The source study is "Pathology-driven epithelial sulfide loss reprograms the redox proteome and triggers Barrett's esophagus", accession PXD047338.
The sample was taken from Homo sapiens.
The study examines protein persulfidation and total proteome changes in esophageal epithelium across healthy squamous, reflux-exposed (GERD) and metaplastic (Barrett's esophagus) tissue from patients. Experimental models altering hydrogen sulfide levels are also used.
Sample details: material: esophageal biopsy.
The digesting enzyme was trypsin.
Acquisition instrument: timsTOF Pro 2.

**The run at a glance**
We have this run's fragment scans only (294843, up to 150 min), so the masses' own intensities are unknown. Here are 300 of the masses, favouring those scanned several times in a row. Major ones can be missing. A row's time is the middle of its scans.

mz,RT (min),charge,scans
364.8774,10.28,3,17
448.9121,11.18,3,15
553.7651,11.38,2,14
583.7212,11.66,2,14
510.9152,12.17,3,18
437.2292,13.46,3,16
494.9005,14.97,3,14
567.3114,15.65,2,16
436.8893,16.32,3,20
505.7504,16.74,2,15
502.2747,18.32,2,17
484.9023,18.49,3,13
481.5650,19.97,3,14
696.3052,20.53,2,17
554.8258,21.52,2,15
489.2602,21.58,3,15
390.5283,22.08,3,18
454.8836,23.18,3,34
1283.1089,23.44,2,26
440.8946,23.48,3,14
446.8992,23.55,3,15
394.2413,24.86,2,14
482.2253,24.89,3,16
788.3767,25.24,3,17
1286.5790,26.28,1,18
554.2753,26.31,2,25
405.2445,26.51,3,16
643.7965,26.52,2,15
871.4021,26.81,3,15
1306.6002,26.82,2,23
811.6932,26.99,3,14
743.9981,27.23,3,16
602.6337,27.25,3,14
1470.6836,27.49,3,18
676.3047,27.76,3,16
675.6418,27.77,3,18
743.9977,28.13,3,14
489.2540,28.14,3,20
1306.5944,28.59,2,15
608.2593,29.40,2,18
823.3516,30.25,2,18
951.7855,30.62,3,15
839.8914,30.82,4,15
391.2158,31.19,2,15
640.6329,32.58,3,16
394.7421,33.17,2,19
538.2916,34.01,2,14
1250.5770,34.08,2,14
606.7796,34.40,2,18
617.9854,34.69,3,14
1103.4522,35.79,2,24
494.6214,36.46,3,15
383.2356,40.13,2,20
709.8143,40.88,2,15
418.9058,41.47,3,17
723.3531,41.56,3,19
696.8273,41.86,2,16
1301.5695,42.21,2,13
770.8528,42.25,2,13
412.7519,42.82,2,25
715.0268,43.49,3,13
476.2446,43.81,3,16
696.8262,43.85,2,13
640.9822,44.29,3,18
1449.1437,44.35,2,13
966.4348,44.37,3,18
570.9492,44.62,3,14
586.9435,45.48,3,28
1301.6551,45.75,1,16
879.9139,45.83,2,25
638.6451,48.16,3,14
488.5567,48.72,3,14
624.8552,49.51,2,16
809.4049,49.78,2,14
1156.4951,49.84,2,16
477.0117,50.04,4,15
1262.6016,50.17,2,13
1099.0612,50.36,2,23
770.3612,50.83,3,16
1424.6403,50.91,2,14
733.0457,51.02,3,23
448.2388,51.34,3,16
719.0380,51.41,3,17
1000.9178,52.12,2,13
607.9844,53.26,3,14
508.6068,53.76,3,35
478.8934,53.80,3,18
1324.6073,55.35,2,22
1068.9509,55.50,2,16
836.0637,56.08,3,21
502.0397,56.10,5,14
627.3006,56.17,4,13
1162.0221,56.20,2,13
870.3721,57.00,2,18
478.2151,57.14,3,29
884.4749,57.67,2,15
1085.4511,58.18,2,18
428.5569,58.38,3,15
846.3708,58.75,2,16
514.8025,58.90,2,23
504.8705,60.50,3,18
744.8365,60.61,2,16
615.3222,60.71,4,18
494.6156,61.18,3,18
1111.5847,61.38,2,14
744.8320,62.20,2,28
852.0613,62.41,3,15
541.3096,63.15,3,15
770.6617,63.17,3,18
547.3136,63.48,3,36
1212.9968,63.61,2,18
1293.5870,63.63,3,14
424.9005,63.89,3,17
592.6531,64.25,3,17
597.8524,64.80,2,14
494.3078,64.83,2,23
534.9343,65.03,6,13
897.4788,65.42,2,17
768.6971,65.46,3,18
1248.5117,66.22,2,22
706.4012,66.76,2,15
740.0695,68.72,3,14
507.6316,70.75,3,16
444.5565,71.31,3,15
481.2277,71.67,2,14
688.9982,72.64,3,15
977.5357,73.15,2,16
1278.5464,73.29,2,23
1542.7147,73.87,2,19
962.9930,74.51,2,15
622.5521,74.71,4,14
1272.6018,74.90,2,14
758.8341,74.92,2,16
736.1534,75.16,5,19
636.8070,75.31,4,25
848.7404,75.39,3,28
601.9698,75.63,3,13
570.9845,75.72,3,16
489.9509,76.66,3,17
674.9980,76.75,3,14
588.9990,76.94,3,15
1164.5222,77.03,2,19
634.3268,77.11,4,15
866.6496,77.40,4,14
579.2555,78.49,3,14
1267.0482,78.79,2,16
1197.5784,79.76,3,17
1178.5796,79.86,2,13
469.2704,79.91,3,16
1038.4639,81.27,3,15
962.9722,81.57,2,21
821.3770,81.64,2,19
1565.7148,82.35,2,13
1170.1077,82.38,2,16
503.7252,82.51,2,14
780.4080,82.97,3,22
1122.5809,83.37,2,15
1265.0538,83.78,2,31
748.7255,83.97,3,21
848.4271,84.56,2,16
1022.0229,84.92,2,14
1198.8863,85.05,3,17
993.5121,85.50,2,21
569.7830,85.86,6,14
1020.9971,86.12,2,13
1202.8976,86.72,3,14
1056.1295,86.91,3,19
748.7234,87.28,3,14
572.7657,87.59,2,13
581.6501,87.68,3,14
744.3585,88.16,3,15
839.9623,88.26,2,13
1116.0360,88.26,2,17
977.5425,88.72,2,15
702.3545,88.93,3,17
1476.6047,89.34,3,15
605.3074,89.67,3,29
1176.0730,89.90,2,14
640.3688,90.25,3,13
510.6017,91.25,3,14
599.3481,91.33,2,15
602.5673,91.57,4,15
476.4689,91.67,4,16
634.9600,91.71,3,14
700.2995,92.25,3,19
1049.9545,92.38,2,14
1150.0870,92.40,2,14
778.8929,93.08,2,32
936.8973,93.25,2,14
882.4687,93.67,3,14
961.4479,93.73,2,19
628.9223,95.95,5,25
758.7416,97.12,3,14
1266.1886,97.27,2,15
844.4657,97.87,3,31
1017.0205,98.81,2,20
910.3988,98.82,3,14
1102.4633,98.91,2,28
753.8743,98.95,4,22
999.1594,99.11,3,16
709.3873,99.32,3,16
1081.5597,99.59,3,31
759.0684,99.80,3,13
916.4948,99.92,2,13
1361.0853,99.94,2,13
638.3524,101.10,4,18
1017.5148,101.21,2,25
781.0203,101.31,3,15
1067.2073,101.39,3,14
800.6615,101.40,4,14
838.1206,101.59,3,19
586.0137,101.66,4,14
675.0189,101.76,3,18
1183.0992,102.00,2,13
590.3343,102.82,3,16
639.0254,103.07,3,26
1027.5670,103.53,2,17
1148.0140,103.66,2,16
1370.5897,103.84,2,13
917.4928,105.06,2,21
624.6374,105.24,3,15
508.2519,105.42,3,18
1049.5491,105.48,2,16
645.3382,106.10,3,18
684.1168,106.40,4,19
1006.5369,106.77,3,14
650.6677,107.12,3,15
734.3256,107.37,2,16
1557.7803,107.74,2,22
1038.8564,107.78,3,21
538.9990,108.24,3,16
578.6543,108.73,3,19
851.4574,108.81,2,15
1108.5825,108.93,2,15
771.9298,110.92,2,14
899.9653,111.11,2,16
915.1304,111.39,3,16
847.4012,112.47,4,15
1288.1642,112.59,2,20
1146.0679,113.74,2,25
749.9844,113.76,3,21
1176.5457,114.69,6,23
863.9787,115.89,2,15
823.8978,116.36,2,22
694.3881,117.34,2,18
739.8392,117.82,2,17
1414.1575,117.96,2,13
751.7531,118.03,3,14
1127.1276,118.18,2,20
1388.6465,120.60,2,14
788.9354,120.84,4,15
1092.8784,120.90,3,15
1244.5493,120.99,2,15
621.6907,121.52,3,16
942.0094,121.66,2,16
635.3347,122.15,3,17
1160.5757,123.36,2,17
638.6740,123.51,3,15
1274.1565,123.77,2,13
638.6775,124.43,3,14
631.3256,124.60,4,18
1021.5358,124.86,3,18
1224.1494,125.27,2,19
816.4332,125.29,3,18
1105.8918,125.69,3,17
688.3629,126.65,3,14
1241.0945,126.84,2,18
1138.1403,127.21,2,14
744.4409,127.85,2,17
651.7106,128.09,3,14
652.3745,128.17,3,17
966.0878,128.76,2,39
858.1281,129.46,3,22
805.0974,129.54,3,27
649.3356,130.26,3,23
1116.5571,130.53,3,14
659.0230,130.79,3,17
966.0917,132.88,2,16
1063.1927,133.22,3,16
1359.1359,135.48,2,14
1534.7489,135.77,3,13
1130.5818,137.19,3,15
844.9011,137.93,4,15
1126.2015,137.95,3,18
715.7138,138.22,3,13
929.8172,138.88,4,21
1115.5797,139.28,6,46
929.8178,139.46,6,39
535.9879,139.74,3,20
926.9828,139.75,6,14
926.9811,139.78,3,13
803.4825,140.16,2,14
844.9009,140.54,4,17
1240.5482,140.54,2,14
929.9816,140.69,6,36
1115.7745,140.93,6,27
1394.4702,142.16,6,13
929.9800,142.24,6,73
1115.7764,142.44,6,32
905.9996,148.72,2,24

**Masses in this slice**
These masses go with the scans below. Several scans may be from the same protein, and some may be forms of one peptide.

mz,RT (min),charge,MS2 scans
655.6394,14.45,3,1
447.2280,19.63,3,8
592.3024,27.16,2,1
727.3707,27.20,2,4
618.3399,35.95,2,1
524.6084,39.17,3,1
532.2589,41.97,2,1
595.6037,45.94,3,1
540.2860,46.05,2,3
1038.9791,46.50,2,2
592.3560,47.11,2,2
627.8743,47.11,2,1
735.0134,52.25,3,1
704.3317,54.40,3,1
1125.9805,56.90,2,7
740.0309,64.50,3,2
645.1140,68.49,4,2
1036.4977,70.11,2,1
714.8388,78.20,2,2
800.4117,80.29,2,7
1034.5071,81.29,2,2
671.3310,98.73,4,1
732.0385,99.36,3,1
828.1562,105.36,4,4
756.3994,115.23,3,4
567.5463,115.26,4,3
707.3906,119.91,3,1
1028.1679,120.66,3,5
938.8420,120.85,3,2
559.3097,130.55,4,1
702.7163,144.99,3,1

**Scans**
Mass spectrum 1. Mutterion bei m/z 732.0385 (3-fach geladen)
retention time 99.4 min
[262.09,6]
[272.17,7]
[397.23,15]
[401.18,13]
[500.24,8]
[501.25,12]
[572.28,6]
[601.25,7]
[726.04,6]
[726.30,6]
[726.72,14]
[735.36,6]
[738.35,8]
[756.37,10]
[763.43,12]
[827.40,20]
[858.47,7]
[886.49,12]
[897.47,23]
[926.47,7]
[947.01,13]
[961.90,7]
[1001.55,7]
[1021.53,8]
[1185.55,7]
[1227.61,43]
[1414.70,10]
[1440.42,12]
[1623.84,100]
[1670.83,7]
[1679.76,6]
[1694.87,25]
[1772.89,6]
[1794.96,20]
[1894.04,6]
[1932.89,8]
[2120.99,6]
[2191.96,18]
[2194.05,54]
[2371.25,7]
Peaks accounted for: 401.18 (b3), 500.24 (b4), 501.25 (y9++), 726.04 (p-H2O+++), 886.49 (y8), 897.47 (y17++), 947.01 (y18++), 1227.61 (y11), 1623.84 (y15), 1694.87 (y16)
Likeliest peptide: DWVVAPISVPEN(deam)GKGPFPQR
Confidence: favoured, 80%
Alternative assignments: something unlisted (outside chance, 20%)

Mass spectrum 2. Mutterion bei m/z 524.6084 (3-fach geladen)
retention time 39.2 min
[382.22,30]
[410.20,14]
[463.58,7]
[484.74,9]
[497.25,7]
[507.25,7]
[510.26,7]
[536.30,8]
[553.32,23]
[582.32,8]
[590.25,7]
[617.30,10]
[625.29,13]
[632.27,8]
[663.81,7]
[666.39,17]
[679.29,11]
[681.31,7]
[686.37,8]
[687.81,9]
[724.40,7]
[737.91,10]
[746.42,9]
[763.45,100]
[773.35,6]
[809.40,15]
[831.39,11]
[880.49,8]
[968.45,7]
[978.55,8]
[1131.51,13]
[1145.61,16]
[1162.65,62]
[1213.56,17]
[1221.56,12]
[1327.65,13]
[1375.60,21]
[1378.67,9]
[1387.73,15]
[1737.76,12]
Peaks accounted for: 410.20 (b4), 507.25 (b5), 536.30 (y4-NH3), 553.32 (y4), 666.39 (y5), 681.31 (b7), 737.91 (y13++), 746.42 (y6-NH3), 763.45 (y6), 978.55 (y8), 1145.61 (y10-NH3), 1162.65 (y10), 1387.73 (y12)
Likeliest peptide: PSPQPSSQPLQIHR
Confidence: secure, 99%

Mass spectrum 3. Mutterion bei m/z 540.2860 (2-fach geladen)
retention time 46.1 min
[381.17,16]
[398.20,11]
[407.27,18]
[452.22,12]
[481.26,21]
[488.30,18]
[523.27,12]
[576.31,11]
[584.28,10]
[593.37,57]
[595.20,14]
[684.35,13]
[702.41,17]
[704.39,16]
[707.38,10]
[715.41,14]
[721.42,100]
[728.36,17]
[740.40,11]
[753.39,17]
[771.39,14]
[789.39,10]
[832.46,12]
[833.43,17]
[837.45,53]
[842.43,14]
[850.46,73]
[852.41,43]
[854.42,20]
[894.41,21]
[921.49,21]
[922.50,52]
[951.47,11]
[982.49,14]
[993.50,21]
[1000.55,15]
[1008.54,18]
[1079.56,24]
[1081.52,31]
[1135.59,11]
Peaks accounted for: 407.27 (y3), 593.37 (y5), 704.39 (y6-NH3), 721.42 (y6), 832.46 (y7-H2O), 833.43 (y7-NH3), 850.46 (y7), 921.49 (y8), 1008.54 (y9), 1079.56 (p)
Likeliest peptide: ASAEQSVLFK
Confidence: secure, 99%

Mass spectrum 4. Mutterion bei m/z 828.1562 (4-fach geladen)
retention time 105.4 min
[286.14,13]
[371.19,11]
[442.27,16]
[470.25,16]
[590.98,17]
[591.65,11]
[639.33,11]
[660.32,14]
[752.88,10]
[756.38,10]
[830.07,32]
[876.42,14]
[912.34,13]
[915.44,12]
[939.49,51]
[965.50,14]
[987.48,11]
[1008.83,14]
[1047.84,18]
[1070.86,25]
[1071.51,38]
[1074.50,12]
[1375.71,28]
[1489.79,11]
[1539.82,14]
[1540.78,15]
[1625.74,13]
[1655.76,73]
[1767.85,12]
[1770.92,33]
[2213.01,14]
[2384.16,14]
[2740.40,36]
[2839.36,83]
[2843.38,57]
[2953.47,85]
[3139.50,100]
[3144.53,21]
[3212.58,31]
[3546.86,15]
Peaks accounted for: 286.14 (internal-PST), 470.25 (b8++), 939.49 (b8), 2839.36 (y25-NH3), 2953.47 (y26)
Likeliest peptide: AERPRESLGGTETEYSLLHM(ox)PSTDPRHAR
Confidence: uncertain, 60%
Alternative assignments: something unlisted (uncertain, 40%)

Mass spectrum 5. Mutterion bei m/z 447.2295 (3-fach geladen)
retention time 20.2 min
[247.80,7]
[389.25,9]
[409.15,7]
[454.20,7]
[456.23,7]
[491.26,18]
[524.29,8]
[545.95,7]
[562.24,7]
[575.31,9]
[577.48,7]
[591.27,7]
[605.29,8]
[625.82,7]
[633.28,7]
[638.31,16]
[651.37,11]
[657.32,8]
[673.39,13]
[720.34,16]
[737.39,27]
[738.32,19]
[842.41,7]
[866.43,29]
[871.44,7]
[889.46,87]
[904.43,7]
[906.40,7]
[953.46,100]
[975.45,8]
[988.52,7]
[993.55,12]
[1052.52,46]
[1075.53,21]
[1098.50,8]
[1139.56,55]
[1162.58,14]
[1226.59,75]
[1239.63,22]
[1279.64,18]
Peaks accounted for: 605.29 (y11-NH3++), 638.31 (y5), 673.39 (y6-CH4SO), 737.39 (y6), 866.43 (y7), 889.46 (y8-CH4SO), 953.46 (y8), 1052.52 (y9), 1139.56 (y10), 1226.59 (y11)
Likeliest peptide: ISSVSEVM(ox)KESK
Confidence: secure, 99%

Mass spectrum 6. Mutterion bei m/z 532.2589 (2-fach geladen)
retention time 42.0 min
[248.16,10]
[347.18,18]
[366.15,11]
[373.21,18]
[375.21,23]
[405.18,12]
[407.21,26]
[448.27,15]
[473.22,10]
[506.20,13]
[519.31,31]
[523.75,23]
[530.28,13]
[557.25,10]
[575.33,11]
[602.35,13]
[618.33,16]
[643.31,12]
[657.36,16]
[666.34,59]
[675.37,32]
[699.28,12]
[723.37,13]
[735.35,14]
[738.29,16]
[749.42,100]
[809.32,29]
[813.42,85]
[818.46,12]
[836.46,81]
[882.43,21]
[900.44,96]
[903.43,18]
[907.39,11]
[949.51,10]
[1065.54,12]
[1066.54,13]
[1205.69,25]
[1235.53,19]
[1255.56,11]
Peaks accounted for: 248.16 (y2), 366.15 (internal-FM(ox)A), 375.21 (y7-CH4SO++), 407.21 (y7++), 448.27 (y4), 519.31 (y5), 523.75 (p-NH3++), 602.35 (y6-CH4SO), 666.34 (y6), 699.28 (b6-H2O), 749.42 (y7-CH4SO), 813.42 (y7), 882.43 (y8-H2O), 900.44 (y8)
Likeliest peptide: YSFM(ox)ATVTK
Confidence: secure, 99%

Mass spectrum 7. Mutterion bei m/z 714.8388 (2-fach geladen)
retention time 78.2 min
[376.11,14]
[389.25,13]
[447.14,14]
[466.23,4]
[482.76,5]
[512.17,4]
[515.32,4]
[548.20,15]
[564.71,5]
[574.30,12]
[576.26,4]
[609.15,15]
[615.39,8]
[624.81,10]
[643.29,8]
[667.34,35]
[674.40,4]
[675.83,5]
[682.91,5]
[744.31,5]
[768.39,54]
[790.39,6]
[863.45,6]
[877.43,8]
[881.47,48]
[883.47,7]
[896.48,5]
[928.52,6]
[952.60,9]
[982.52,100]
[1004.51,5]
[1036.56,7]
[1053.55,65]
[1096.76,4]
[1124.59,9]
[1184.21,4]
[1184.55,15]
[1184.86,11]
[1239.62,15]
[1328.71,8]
Peaks accounted for: 376.11 (b3), 389.25 (y3), 447.14 (b4), 482.76 (y8-H2O++), 548.20 (b5), 667.34 (y5), 744.31 (b7-H2O), 768.39 (y6), 863.45 (y7-H2O), 881.47 (y7), 982.52 (y8), 1053.55 (y9), 1124.59 (y10), 1239.62 (y11)
Likeliest peptide: (ac)-M(ox)DAATLTYDTLR
Confidence: secure, 99%

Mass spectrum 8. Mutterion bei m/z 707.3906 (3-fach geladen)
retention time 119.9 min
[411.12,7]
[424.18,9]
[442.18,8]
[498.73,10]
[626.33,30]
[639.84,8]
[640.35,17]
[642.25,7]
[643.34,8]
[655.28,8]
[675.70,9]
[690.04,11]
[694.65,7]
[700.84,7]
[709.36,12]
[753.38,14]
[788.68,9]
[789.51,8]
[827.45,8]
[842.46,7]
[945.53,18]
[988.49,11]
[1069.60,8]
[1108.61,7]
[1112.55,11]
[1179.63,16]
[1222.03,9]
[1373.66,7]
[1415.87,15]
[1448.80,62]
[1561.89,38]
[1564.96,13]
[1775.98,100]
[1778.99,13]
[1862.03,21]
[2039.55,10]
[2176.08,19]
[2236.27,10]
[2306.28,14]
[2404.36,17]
Peaks accounted for: 442.18 (b5-H2O), 639.84 (y12++), 753.38 (y7), 842.46 (b9), 1108.61 (y10), 1179.63 (y11), 1448.80 (y14), 1561.89 (y15), 1775.98 (y17)
Likeliest peptide: GSSIDVLGIVANLKETGYGVK
Confidence: probable, 90%

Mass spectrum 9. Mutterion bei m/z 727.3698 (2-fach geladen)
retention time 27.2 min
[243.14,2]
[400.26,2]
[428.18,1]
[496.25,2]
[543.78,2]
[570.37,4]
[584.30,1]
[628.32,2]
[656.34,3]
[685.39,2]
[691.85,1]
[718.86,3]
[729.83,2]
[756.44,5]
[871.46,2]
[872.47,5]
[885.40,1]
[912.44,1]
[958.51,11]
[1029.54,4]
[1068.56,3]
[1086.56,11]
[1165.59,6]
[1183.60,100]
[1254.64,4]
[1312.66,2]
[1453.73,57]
Peaks accounted for: 400.26 (y3), 496.25 (b7), 543.78 (y11++), 570.37 (y5), 656.34 (y14++), 685.39 (y6), 691.85 (y15++), 718.86 (p-NH3++), 756.44 (y7), 871.46 (y8), 958.51 (y9), 1029.54 (y10), 1068.56 (y11-H2O), 1086.56 (y11), 1165.59 (y12-H2O), 1183.60 (y12), 1254.64 (y13), 1453.73 (p)
Likeliest peptide: AAGAPGASDADGLKPR
Confidence: secure, 99%

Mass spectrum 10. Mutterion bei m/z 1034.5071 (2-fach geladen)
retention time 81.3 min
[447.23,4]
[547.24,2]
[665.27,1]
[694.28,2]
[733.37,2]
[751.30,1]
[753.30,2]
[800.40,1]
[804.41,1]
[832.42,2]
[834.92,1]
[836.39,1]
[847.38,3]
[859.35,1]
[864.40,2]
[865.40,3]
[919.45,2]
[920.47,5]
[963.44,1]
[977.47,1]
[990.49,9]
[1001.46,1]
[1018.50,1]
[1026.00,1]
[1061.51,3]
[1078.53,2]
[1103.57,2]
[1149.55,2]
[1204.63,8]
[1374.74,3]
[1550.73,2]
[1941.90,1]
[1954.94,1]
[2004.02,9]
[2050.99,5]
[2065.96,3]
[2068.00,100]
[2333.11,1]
Peaks accounted for: 447.23 (y4), 547.24 (b5), 694.28 (b6), 751.30 (b7), 832.42 (y8), 834.92 (y16++), 836.39 (a8), 847.38 (b8-NH3), 864.40 (b8), 919.45 (y9), 990.49 (y10), 1026.00 (p-NH3++), 1061.51 (b10-NH3), 1078.53 (b10), 1103.57 (y11), 1149.55 (b11), 1204.63 (y12), 1374.74 (y14), 1954.94 (y19), 2068.00 (p)
Likeliest peptide: LGNDFM(ox)GITLASSQAVSNAR
Confidence: secure, 99%

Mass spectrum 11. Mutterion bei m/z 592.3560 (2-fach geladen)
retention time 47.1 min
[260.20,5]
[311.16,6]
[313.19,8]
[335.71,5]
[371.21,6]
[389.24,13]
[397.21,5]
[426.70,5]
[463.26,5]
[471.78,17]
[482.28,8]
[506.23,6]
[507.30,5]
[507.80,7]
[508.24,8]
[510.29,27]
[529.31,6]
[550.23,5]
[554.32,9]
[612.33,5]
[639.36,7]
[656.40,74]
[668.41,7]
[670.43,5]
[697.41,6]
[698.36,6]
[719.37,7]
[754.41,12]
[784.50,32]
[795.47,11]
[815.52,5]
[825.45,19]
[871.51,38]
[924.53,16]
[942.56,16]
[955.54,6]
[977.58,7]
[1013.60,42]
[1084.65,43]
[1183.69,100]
Peaks accounted for: 260.20 (y2), 313.19 (b4), 389.24 (y3), 397.21 (internal-PAVE), 471.78 (y9++), 507.30 (y10++), 510.29 (b6-H2O), 656.40 (y6), 784.50 (y7), 795.47 (b9), 871.51 (y8), 924.53 (y9-H2O), 942.56 (y9), 1013.60 (y10), 1084.65 (y11)
Likeliest peptide: VAAASKPAVEIK
Confidence: secure, 99%

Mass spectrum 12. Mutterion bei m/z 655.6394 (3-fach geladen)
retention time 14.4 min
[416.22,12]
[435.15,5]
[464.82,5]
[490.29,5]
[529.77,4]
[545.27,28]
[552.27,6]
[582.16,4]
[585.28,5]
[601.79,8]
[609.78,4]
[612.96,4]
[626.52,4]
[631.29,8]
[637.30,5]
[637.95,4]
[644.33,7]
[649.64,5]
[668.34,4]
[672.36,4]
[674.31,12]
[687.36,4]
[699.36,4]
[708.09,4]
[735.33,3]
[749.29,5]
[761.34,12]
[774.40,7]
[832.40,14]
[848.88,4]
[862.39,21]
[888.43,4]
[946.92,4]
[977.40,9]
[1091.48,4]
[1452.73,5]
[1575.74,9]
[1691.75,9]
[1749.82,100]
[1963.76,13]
Peaks accounted for: 416.22 (y4), 545.27 (y5), 552.27 (b10++), 631.29 (b6), 637.30 (b12-H2O++), 649.64 (p-H2O+++), 674.31 (y6), 761.34 (y7), 862.39 (y8), 977.40 (y9), 1575.74 (y14), 1749.82 (y16)
Likeliest peptide: SQSSQLKQTDTSEEGSPR
Confidence: secure, 99%

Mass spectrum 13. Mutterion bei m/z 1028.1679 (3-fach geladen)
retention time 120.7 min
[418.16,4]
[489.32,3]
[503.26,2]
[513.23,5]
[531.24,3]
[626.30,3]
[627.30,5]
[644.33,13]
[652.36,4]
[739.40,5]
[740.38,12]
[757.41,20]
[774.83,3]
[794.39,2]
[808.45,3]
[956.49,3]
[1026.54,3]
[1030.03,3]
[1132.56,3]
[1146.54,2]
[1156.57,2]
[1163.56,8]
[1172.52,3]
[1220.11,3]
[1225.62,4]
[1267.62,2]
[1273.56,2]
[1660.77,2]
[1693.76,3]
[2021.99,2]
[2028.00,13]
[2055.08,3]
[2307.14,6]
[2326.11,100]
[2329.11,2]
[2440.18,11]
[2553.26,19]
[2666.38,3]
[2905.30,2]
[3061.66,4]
Peaks accounted for: 418.16 (b4), 513.23 (b5-H2O), 531.24 (b5), 626.30 (b6-H2O), 627.30 (b6-NH3), 644.33 (b6), 652.36 (y6), 739.40 (b7-H2O), 740.38 (b7-NH3), 757.41 (b7), 808.45 (y8), 1026.54 (y10), 1163.56 (y23++), 1220.11 (y24++), 1225.62 (y12), 1267.62 (y25-H2O++), 2028.00 (y20), 2326.11 (y23)
Likeliest peptide: DSNTILLPSNPGDVTSM(ox)VAQAM(ox)GVYGALTK
Confidence: probable, 90%

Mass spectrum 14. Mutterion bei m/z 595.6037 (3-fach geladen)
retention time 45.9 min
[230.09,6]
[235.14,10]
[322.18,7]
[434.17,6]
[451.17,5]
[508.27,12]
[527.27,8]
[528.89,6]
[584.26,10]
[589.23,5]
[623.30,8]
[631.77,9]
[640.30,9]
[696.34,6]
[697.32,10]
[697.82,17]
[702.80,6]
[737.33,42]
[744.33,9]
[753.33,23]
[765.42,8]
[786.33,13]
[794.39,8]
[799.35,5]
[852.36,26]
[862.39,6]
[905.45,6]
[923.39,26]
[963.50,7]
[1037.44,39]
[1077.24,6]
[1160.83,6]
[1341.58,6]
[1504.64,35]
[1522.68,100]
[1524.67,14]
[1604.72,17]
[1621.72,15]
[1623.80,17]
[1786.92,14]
Peaks accounted for: 235.14 (a2), 322.18 (y2), 508.27 (y3), 623.30 (y4), 631.77 (y10-NH3++), 640.30 (y10++), 697.32 (y11++), 737.33 (y5), 753.33 (y12-NH3++), 852.36 (y6), 862.39 (b7), 923.39 (y7), 1037.44 (y8), 1504.64 (y12-H2O), 1522.68 (y12), 1604.72 (y13-NH3), 1621.72 (y13)
Likeliest peptide: YVENNKNADNDWFR
Confidence: secure, 99%

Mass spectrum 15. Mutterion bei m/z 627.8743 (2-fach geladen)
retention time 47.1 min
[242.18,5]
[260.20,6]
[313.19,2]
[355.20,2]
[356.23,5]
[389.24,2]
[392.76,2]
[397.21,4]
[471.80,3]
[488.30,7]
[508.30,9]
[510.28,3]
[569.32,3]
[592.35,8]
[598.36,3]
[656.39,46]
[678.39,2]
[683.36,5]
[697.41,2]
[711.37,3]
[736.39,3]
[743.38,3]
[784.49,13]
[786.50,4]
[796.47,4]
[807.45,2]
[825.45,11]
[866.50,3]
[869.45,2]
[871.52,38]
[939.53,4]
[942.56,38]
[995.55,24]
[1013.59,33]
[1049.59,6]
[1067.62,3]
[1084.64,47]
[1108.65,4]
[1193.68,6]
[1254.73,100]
Compared with scan 11, the neutral mass is about 71.04 Da heavier. Recurring here: scan 11's y2, y3, y6, y7, y8, y9, y10 and y11. Moved by the same mass: that scan's b9 to 866.50 (b10 here).
Peaks accounted for: 260.20 (y2), 313.19 (b4), 389.24 (y3), 392.76 (y7++), 488.30 (y4), 592.35 (y12++), 656.39 (y6), 678.39 (b8-H2O), 784.49 (y7), 866.50 (b10), 871.52 (y8), 942.56 (y9), 995.55 (b11), 1013.59 (y10), 1067.62 (y11-NH3), 1084.64 (y11), 1108.65 (b12), 1254.73 (p)
Likeliest peptide: AVAAASKPAVEIK
Confidence: secure, 99%

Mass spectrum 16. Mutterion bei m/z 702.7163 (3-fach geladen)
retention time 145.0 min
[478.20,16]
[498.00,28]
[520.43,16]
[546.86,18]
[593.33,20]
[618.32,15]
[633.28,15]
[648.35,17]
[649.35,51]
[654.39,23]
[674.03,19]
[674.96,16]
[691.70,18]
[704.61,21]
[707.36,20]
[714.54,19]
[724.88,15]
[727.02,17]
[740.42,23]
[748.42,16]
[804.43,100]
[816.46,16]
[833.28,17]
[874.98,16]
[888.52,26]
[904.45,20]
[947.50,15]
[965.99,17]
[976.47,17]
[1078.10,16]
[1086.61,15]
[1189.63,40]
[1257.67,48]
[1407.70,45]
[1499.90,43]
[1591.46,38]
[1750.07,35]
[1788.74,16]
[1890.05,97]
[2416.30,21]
Peaks accounted for: 478.20 (b4), 648.35 (y5), 804.43 (y7), 888.52 (y15++), 1189.63 (b10), 1499.90 (y13), 1890.05 (y16)
Likeliest peptide: SENFEELLKVLGVNVM(ox)LR
Confidence: probable, 90%

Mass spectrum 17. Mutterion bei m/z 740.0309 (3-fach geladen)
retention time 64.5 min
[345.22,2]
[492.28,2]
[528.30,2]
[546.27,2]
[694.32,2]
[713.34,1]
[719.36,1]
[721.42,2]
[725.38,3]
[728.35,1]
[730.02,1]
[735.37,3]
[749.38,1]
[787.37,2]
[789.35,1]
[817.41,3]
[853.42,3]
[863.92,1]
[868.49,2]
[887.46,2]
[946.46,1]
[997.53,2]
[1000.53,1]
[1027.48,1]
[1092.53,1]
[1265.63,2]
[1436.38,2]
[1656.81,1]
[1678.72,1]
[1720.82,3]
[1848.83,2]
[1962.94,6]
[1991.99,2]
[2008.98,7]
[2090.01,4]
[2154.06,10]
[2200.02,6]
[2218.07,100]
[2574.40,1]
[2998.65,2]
Peaks accounted for: 492.28 (y4), 694.32 (y11++), 721.42 (y6), 787.37 (y13++), 863.92 (b14++), 868.49 (y7), 946.46 (b8), 997.53 (y8), 1027.48 (b17-H2O++), 1720.82 (y14), 1848.83 (y15), 2090.01 (y17), 2218.07 (p)
Likeliest peptide: KQIQFADDM(ox)QEFTKFPTK
Confidence: probable, 90%

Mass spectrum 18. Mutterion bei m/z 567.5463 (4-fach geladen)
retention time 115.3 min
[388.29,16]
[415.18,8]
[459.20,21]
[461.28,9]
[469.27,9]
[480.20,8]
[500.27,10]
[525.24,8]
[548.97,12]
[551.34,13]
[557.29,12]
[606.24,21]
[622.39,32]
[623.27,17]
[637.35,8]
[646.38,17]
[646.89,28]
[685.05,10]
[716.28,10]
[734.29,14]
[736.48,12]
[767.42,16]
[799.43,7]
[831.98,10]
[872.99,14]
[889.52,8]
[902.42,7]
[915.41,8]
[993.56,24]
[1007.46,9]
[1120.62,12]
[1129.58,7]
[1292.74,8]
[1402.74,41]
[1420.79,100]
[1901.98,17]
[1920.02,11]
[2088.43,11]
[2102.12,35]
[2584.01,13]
Peaks accounted for: 388.29 (y3), 459.20 (b4), 551.34 (y4), 606.24 (b5), 622.39 (y5), 646.38 (y11++), 716.28 (b6-H2O), 734.29 (b6), 993.56 (y8), 1420.79 (y12), 1920.02 (y16-H2O), 2102.12 (y18-CH4SO)
Likeliest peptide: TDLEM(ox)QIEGLKEELAYLKK
Confidence: probable, 90%

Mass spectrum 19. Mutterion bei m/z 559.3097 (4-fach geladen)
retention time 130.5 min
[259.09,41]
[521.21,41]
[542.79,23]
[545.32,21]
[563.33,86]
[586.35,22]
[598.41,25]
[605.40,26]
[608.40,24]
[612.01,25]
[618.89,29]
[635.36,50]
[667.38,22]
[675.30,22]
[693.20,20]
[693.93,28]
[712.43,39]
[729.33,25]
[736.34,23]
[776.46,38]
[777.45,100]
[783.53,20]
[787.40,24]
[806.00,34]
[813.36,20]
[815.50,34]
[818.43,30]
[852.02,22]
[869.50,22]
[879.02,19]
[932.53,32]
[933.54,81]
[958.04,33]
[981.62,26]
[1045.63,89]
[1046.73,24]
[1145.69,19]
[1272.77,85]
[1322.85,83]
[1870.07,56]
Peaks accounted for: 545.32 (y4-H2O), 563.33 (y4), 586.35 (y15+++), 635.36 (y16+++), 879.02 (y15++), 932.53 (y8), 981.62 (y9-CH4SO), 1045.63 (y9), 1272.77 (y11)
Likeliest peptide: SENFEELLKVLGVNVM(ox)LRK
Confidence: probable, 90%

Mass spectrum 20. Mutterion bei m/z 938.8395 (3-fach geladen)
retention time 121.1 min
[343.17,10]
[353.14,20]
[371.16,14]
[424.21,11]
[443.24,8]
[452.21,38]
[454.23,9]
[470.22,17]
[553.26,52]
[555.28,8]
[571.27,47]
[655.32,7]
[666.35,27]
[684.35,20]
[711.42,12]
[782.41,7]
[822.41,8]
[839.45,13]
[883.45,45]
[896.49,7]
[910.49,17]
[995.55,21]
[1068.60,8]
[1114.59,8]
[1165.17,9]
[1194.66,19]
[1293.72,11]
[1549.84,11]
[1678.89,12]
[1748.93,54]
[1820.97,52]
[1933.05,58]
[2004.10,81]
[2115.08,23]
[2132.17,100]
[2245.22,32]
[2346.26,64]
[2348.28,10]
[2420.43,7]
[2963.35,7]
Peaks accounted for: 371.16 (b4-NH3), 470.22 (b5-NH3), 553.26 (b6-NH3), 666.35 (b7-NH3), 711.42 (y6), 839.45 (y16++), 896.49 (y8), 910.49 (y18++), 995.55 (b10), 1114.59 (y22-NH3++), 1194.66 (y11), 1293.72 (y12), 1549.84 (y15), 1748.93 (b18), 1933.05 (y19), 2004.10 (y20), 2132.17 (y21), 2245.22 (y22)
Likeliest peptide: QTASVT(-h2o)LQAIAAQNAAVQAVNAHSNILK
Confidence: outside chance, 30%
Alternative assignments: something unlisted (favoured, 70%)

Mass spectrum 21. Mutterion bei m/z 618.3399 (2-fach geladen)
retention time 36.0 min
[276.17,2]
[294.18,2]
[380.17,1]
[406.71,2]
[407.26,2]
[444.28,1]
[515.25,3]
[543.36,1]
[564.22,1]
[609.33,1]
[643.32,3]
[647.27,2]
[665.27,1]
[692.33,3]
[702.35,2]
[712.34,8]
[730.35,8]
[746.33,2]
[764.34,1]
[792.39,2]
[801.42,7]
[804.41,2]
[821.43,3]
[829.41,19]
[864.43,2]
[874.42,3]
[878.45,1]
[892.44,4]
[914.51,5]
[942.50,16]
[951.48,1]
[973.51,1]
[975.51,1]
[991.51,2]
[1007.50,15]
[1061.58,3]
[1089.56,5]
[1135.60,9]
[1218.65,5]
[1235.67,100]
Peaks accounted for: 276.17 (y2-H2O), 294.18 (y2), 407.26 (y3), 515.25 (b5), 609.33 (p-H2O++), 643.32 (b6), 702.35 (a7), 712.34 (b7-H2O), 730.35 (b7), 829.41 (b8), 914.51 (a9), 942.50 (b9), 991.51 (y9-NH3), 1061.58 (a10), 1089.56 (b10), 1235.67 (p)
Likeliest peptide: RASAEQSVLFK
Confidence: secure, 99%
Probable second peptide in the scan: VKGEYDVTVPK (2+, m/z 617.84): 692.33 (b6), 892.44 (b8), 1007.50 (y9), 1135.60 (y10)

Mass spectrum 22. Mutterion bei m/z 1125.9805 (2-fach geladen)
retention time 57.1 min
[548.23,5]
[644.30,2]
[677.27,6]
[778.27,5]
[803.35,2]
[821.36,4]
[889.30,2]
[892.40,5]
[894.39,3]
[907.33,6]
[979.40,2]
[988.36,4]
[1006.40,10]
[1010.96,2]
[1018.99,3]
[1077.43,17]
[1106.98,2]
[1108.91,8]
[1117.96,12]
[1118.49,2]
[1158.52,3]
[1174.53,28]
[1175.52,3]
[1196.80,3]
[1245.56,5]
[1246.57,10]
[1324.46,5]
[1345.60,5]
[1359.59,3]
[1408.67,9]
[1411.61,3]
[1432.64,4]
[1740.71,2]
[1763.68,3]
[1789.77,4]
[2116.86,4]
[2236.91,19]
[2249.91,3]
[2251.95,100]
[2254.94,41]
Peaks accounted for: 548.23 (b5), 803.35 (y8-H2O), 821.36 (y8), 892.40 (y9), 907.33 (b8), 1006.40 (b9), 1010.96 (y20++), 1077.43 (b10), 1174.53 (y12), 1245.56 (y13), 1359.59 (b13)
Likeliest peptide: DDAVFDDEVAPNAASDNASAEK
Confidence: probable, 90%

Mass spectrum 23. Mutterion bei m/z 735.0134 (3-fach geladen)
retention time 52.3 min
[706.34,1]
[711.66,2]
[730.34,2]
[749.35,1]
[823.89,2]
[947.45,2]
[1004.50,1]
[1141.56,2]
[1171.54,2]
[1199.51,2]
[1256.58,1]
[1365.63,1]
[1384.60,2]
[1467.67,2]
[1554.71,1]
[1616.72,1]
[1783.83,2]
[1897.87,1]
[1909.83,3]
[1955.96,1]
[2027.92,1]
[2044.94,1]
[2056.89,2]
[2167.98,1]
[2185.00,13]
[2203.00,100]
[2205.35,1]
Peaks accounted for: 706.34 (y6), 749.35 (b14++), 823.89 (y15++), 1004.50 (y10), 1141.56 (y11), 1199.51 (b10), 1256.58 (y12), 1384.60 (b13), 1554.71 (b15), 1783.83 (y16), 1897.87 (y17), 1909.83 (b18), 2027.92 (y18-NH3), 2044.94 (y18), 2056.89 (b19), 2203.00 (p)
Likeliest peptide: ASFNHFDKDHGGALGPEEFK
Confidence: secure, 99%

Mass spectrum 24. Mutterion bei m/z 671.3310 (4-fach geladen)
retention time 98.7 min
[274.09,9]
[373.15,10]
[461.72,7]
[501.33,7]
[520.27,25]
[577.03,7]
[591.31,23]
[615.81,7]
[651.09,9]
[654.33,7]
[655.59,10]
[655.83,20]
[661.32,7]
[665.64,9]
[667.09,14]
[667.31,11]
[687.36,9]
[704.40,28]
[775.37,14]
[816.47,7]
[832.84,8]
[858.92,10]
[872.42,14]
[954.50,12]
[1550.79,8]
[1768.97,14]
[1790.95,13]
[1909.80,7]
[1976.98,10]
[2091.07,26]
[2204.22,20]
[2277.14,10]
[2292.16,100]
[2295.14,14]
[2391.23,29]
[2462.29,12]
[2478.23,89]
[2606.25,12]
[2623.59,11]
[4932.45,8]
Peaks accounted for: 373.15 (b4-H2O), 520.27 (y4), 591.31 (y5), 661.32 (b13++), 667.09 (p-NH3++++), 687.36 (y6-NH3), 704.40 (y6), 775.37 (y14++), 1790.95 (y16), 1976.98 (y18), 2292.16 (y21), 2391.23 (y22), 2478.23 (y23)
Likeliest peptide: GM(ox)SVSDLADKLSTDDLNSLIAHAHR
Confidence: probable, 90%

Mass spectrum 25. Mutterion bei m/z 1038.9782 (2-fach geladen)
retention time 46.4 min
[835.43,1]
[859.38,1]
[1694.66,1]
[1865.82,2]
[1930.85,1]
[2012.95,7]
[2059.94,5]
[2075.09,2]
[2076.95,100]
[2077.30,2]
Peaks accounted for: 1930.85 (b16), 2076.95 (p)
Likeliest peptide: VLAVNQENEHLM(ox)EDYEK
Confidence: uncertain, 60%
Alternative assignments: something unlisted (uncertain, 40%)

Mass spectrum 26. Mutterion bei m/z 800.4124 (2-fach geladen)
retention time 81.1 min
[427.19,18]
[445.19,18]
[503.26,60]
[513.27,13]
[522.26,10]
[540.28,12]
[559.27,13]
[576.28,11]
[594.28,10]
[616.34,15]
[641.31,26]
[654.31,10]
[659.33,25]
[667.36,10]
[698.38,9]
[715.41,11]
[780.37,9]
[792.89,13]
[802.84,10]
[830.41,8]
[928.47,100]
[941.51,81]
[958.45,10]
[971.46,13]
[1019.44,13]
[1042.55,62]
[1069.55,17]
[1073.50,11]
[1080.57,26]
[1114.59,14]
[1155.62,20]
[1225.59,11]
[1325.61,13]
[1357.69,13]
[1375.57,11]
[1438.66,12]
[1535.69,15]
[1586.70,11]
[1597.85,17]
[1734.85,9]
Peaks accounted for: 445.19 (b4), 503.26 (y4), 513.27 (y9-NH3++), 540.28 (b5-H2O), 616.34 (y5), 641.31 (b6-H2O), 659.33 (b6), 698.38 (y6-NH3), 715.41 (y6), 941.51 (y8), 1042.55 (y9), 1155.62 (y10), 1357.69 (y12)
Likeliest peptide: ELDSITPEVLP(ox)GWK
Confidence: uncertain, 45%
Alternative assignments: ELDSITPEVLPGW(ox)K (outside chance, 30%); something unlisted (outside chance, 25%)
The fragments leave the site open.

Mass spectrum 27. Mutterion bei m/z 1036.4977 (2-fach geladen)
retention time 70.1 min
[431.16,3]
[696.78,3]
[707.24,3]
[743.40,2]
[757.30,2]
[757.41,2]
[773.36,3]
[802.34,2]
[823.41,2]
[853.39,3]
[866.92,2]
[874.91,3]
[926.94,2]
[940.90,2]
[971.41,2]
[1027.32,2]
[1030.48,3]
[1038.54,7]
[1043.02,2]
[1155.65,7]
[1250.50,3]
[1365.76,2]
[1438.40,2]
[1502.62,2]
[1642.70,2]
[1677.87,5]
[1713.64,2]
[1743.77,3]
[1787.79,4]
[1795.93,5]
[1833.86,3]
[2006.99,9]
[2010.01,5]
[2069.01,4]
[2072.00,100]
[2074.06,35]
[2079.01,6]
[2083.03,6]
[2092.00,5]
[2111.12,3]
Peaks accounted for: 707.24 (b6), 1155.65 (y11), 1365.76 (y13), 1795.93 (y17), 2072.00 (p)
Likeliest peptide: (ac)-SM(ox)PDAM(ox)PLPGVGEELKQAK
Confidence: uncertain, 60%
Alternative assignments: something unlisted (uncertain, 40%)

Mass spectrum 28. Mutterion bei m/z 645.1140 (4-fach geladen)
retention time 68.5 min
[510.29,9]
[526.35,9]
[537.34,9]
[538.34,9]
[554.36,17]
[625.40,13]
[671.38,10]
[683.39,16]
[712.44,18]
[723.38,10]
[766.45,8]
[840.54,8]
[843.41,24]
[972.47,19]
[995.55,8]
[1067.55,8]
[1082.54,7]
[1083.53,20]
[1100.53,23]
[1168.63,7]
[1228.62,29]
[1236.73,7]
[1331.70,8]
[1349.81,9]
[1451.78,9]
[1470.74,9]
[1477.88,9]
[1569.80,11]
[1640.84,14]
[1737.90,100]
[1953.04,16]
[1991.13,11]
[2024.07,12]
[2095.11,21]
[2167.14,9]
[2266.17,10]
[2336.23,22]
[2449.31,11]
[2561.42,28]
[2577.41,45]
Peaks accounted for: 537.34 (b6-NH3), 554.36 (b6), 625.40 (b7), 671.38 (y5), 712.44 (b8), 840.54 (b9), 843.41 (y7), 972.47 (y8), 995.55 (b20-H2O++), 1100.53 (y9), 1168.63 (y22++), 1228.62 (y10), 1236.73 (b13), 1349.81 (b14), 1470.74 (y12), 1477.88 (b15), 1569.80 (y13), 1640.84 (y14), 1737.90 (y15), 1953.04 (y17), 2024.07 (y18), 2095.11 (y19), 2336.23 (y22), 2449.31 (y23), 2577.41 (p)
Likeliest peptide: KIAVAAASKPAVEIKQEGDTFYIK
Confidence: secure, 99%

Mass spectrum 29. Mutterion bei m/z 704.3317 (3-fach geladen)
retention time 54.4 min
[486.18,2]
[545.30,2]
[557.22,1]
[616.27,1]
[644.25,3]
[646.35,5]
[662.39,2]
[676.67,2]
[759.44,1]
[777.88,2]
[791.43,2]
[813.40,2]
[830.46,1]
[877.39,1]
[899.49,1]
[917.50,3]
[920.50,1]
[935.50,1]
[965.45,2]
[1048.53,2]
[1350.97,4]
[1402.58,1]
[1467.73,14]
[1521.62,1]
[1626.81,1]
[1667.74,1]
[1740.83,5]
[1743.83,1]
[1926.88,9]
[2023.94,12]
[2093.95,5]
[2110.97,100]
Peaks accounted for: 486.18 (b5), 557.22 (b6), 644.25 (b7), 662.39 (y6), 777.88 (y15++), 791.43 (y7), 813.40 (y16++), 1048.53 (y9), 1467.73 (y14), 1740.83 (y17), 1926.88 (y19), 2023.94 (y20), 2110.97 (p)
Likeliest peptide: SPGEDASPGAGHEQEAFLGVR
Confidence: probable, 90%

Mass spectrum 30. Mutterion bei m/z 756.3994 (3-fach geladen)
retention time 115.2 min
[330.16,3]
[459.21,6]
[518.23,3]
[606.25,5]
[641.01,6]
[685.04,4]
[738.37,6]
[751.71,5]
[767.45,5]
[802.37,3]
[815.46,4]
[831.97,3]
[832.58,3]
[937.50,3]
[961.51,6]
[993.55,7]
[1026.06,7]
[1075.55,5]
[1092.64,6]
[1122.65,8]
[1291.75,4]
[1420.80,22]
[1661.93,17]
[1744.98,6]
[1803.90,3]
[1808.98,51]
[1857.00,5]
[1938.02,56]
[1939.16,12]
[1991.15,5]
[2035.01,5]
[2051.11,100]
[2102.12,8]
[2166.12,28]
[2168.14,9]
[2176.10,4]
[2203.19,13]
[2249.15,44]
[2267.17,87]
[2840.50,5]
Same neutral mass as scan 18, at another charge and at about the same time. Recurring here: that scan's b4, b5, y8 and y12.
Peaks accounted for: 459.21 (b4), 518.23 (internal-LEM(ox)Q), 606.25 (b5), 767.45 (y13++), 993.55 (y8), 1026.06 (y17++), 1291.75 (y11), 1420.80 (y12), 1661.93 (y14), 1744.98 (y15-CH4SO), 1808.98 (y15), 1938.02 (y16), 2051.11 (y17), 2102.12 (y18-CH4SO), 2166.12 (y18), 2267.17 (p)
Likeliest peptide: TDLEM(ox)QIEGLKEELAYLKK
Confidence: secure, 99%

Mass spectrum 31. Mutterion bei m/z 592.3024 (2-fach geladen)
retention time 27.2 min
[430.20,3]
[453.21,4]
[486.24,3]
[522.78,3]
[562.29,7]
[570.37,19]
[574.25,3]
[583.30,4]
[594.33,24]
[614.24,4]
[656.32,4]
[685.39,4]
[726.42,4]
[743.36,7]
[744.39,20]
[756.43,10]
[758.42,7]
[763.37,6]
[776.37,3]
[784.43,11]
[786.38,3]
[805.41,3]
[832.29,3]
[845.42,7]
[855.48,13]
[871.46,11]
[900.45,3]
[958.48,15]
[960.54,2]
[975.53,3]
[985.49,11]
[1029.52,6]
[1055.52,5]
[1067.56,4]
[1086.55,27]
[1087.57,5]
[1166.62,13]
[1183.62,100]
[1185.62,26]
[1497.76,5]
Against scan 9, the neutral mass is about 270.13 Da lighter. The peaks in common include that scan's y5, y6, y7, y8, y10 and y11.
Peaks accounted for: 570.37 (y5), 583.30 (p-H2O++), 614.24 (b7), 685.39 (y6), 756.43 (y7), 871.46 (y8), 958.48 (y9), 1029.52 (y10), 1086.55 (y11)
Likeliest peptide: PGASDADGLKPR
Confidence: secure, 99%

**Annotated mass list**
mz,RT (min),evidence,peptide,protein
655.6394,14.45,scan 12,SQSSQLKQTDTSEEGSPR,CRYBG1
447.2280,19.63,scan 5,ISSVSEVM(ox)KESK,IMMT
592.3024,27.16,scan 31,PGASDADGLKPR,CRYBG1
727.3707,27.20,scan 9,AAGAPGASDADGLKPR,CRYBG1
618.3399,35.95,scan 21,RASAEQSVLFK,CRYBG1
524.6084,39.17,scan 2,PSPQPSSQPLQIHR,EML4
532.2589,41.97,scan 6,YSFM(ox)ATVTK,AHCYL1
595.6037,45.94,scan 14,YVENNKNADNDWFR,UFC1
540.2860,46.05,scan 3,ASAEQSVLFK,CRYBG1
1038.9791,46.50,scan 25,VLAVNQENEHLM(ox)EDYEK (uncertain),"ACTN4, if the peptide is right"
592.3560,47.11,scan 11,VAAASKPAVEIK,CRABP2
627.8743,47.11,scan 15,AVAAASKPAVEIK,CRABP2
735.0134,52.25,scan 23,ASFNHFDKDHGGALGPEEFK,ACTN4
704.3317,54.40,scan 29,SPGEDASPGAGHEQEAFLGVR,CRYBG1
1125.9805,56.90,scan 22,DDAVFDDEVAPNAASDNASAEK,CRYBG1
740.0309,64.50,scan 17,KQIQFADDM(ox)QEFTKFPTK,AHCYL1
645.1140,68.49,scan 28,KIAVAAASKPAVEIKQEGDTFYIK,CRABP2
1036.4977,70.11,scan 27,(ac)-SM(ox)PDAM(ox)PLPGVGEELKQAK (uncertain),"AHCYL1, if the peptide is right"
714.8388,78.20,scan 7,(ac)-M(ox)DAATLTYDTLR,ATG4B
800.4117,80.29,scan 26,ELDSITPEVLP(ox)GWK (only a guess),"IMMT, if the peptide is right"
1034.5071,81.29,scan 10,LGNDFM(ox)GITLASSQAVSNAR,GLOD4
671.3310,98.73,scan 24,GM(ox)SVSDLADKLSTDDLNSLIAHAHR,IMMT
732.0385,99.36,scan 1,DWVVAPISVPEN(deam)GKGPFPQR (uncertain),"CDH3, if the peptide is right"
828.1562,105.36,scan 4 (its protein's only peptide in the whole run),AERPRESLGGTETEYSLLHM(ox)PSTDPRHAR (uncertain),"GCSAM, if the peptide is right (rests on one peptide)"
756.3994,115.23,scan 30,TDLEM(ox)QIEGLKEELAYLKK,KRT19 (or a close relative)
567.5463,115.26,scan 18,TDLEM(ox)QIEGLKEELAYLKK,KRT19 (or a close relative)
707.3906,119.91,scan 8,GSSIDVLGIVANLKETGYGVK,CRYBG1
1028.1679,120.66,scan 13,DSNTILLPSNPGDVTSM(ox)VAQAM(ox)GVYGALTK,STOML2
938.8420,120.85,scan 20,QTASVT(-h2o)LQAIAAQNAAVQAVNAHSNILK (only a guess),"IMMT, if the peptide is right"
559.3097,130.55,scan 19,SENFEELLKVLGVNVM(ox)LRK,CRABP2
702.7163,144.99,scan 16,SENFEELLKVLGVNVM(ox)LR,CRABP2

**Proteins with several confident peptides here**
- Scans 3, 8, 9, 12, 21, 22, 29 and 31: 8 peptides of Beta/gamma crystallin domain-containing protein 1 (CRYBG1, Q9Y4K1). These scans cover residues 170-187, 274-294, 444-465, 610-625, 1191-1201 and 1741-1761 of its 2131 residues.
- Scans 5 and 24: 2 peptides of MICOS complex subunit MIC60 (IMMT, Q16891). These scans cover residues 111-122 and 386-410 of its 758 residues. Scans 20 and 26 may belong here too.
- Scans 6 and 17: 2 peptides of S-adenosylhomocysteine hydrolase-like protein 1 (AHCYL1, O43865). These scans cover residues 28-36 and 40-57 of its 530 residues. Scan 27 may belong here too.
- Scans 11, 15, 16, 19 and 28: 5 peptides of Cellular retinoic acid-binding protein 2 (CRABP2, P29373). These scans cover residues 13-54 of its 138 residues.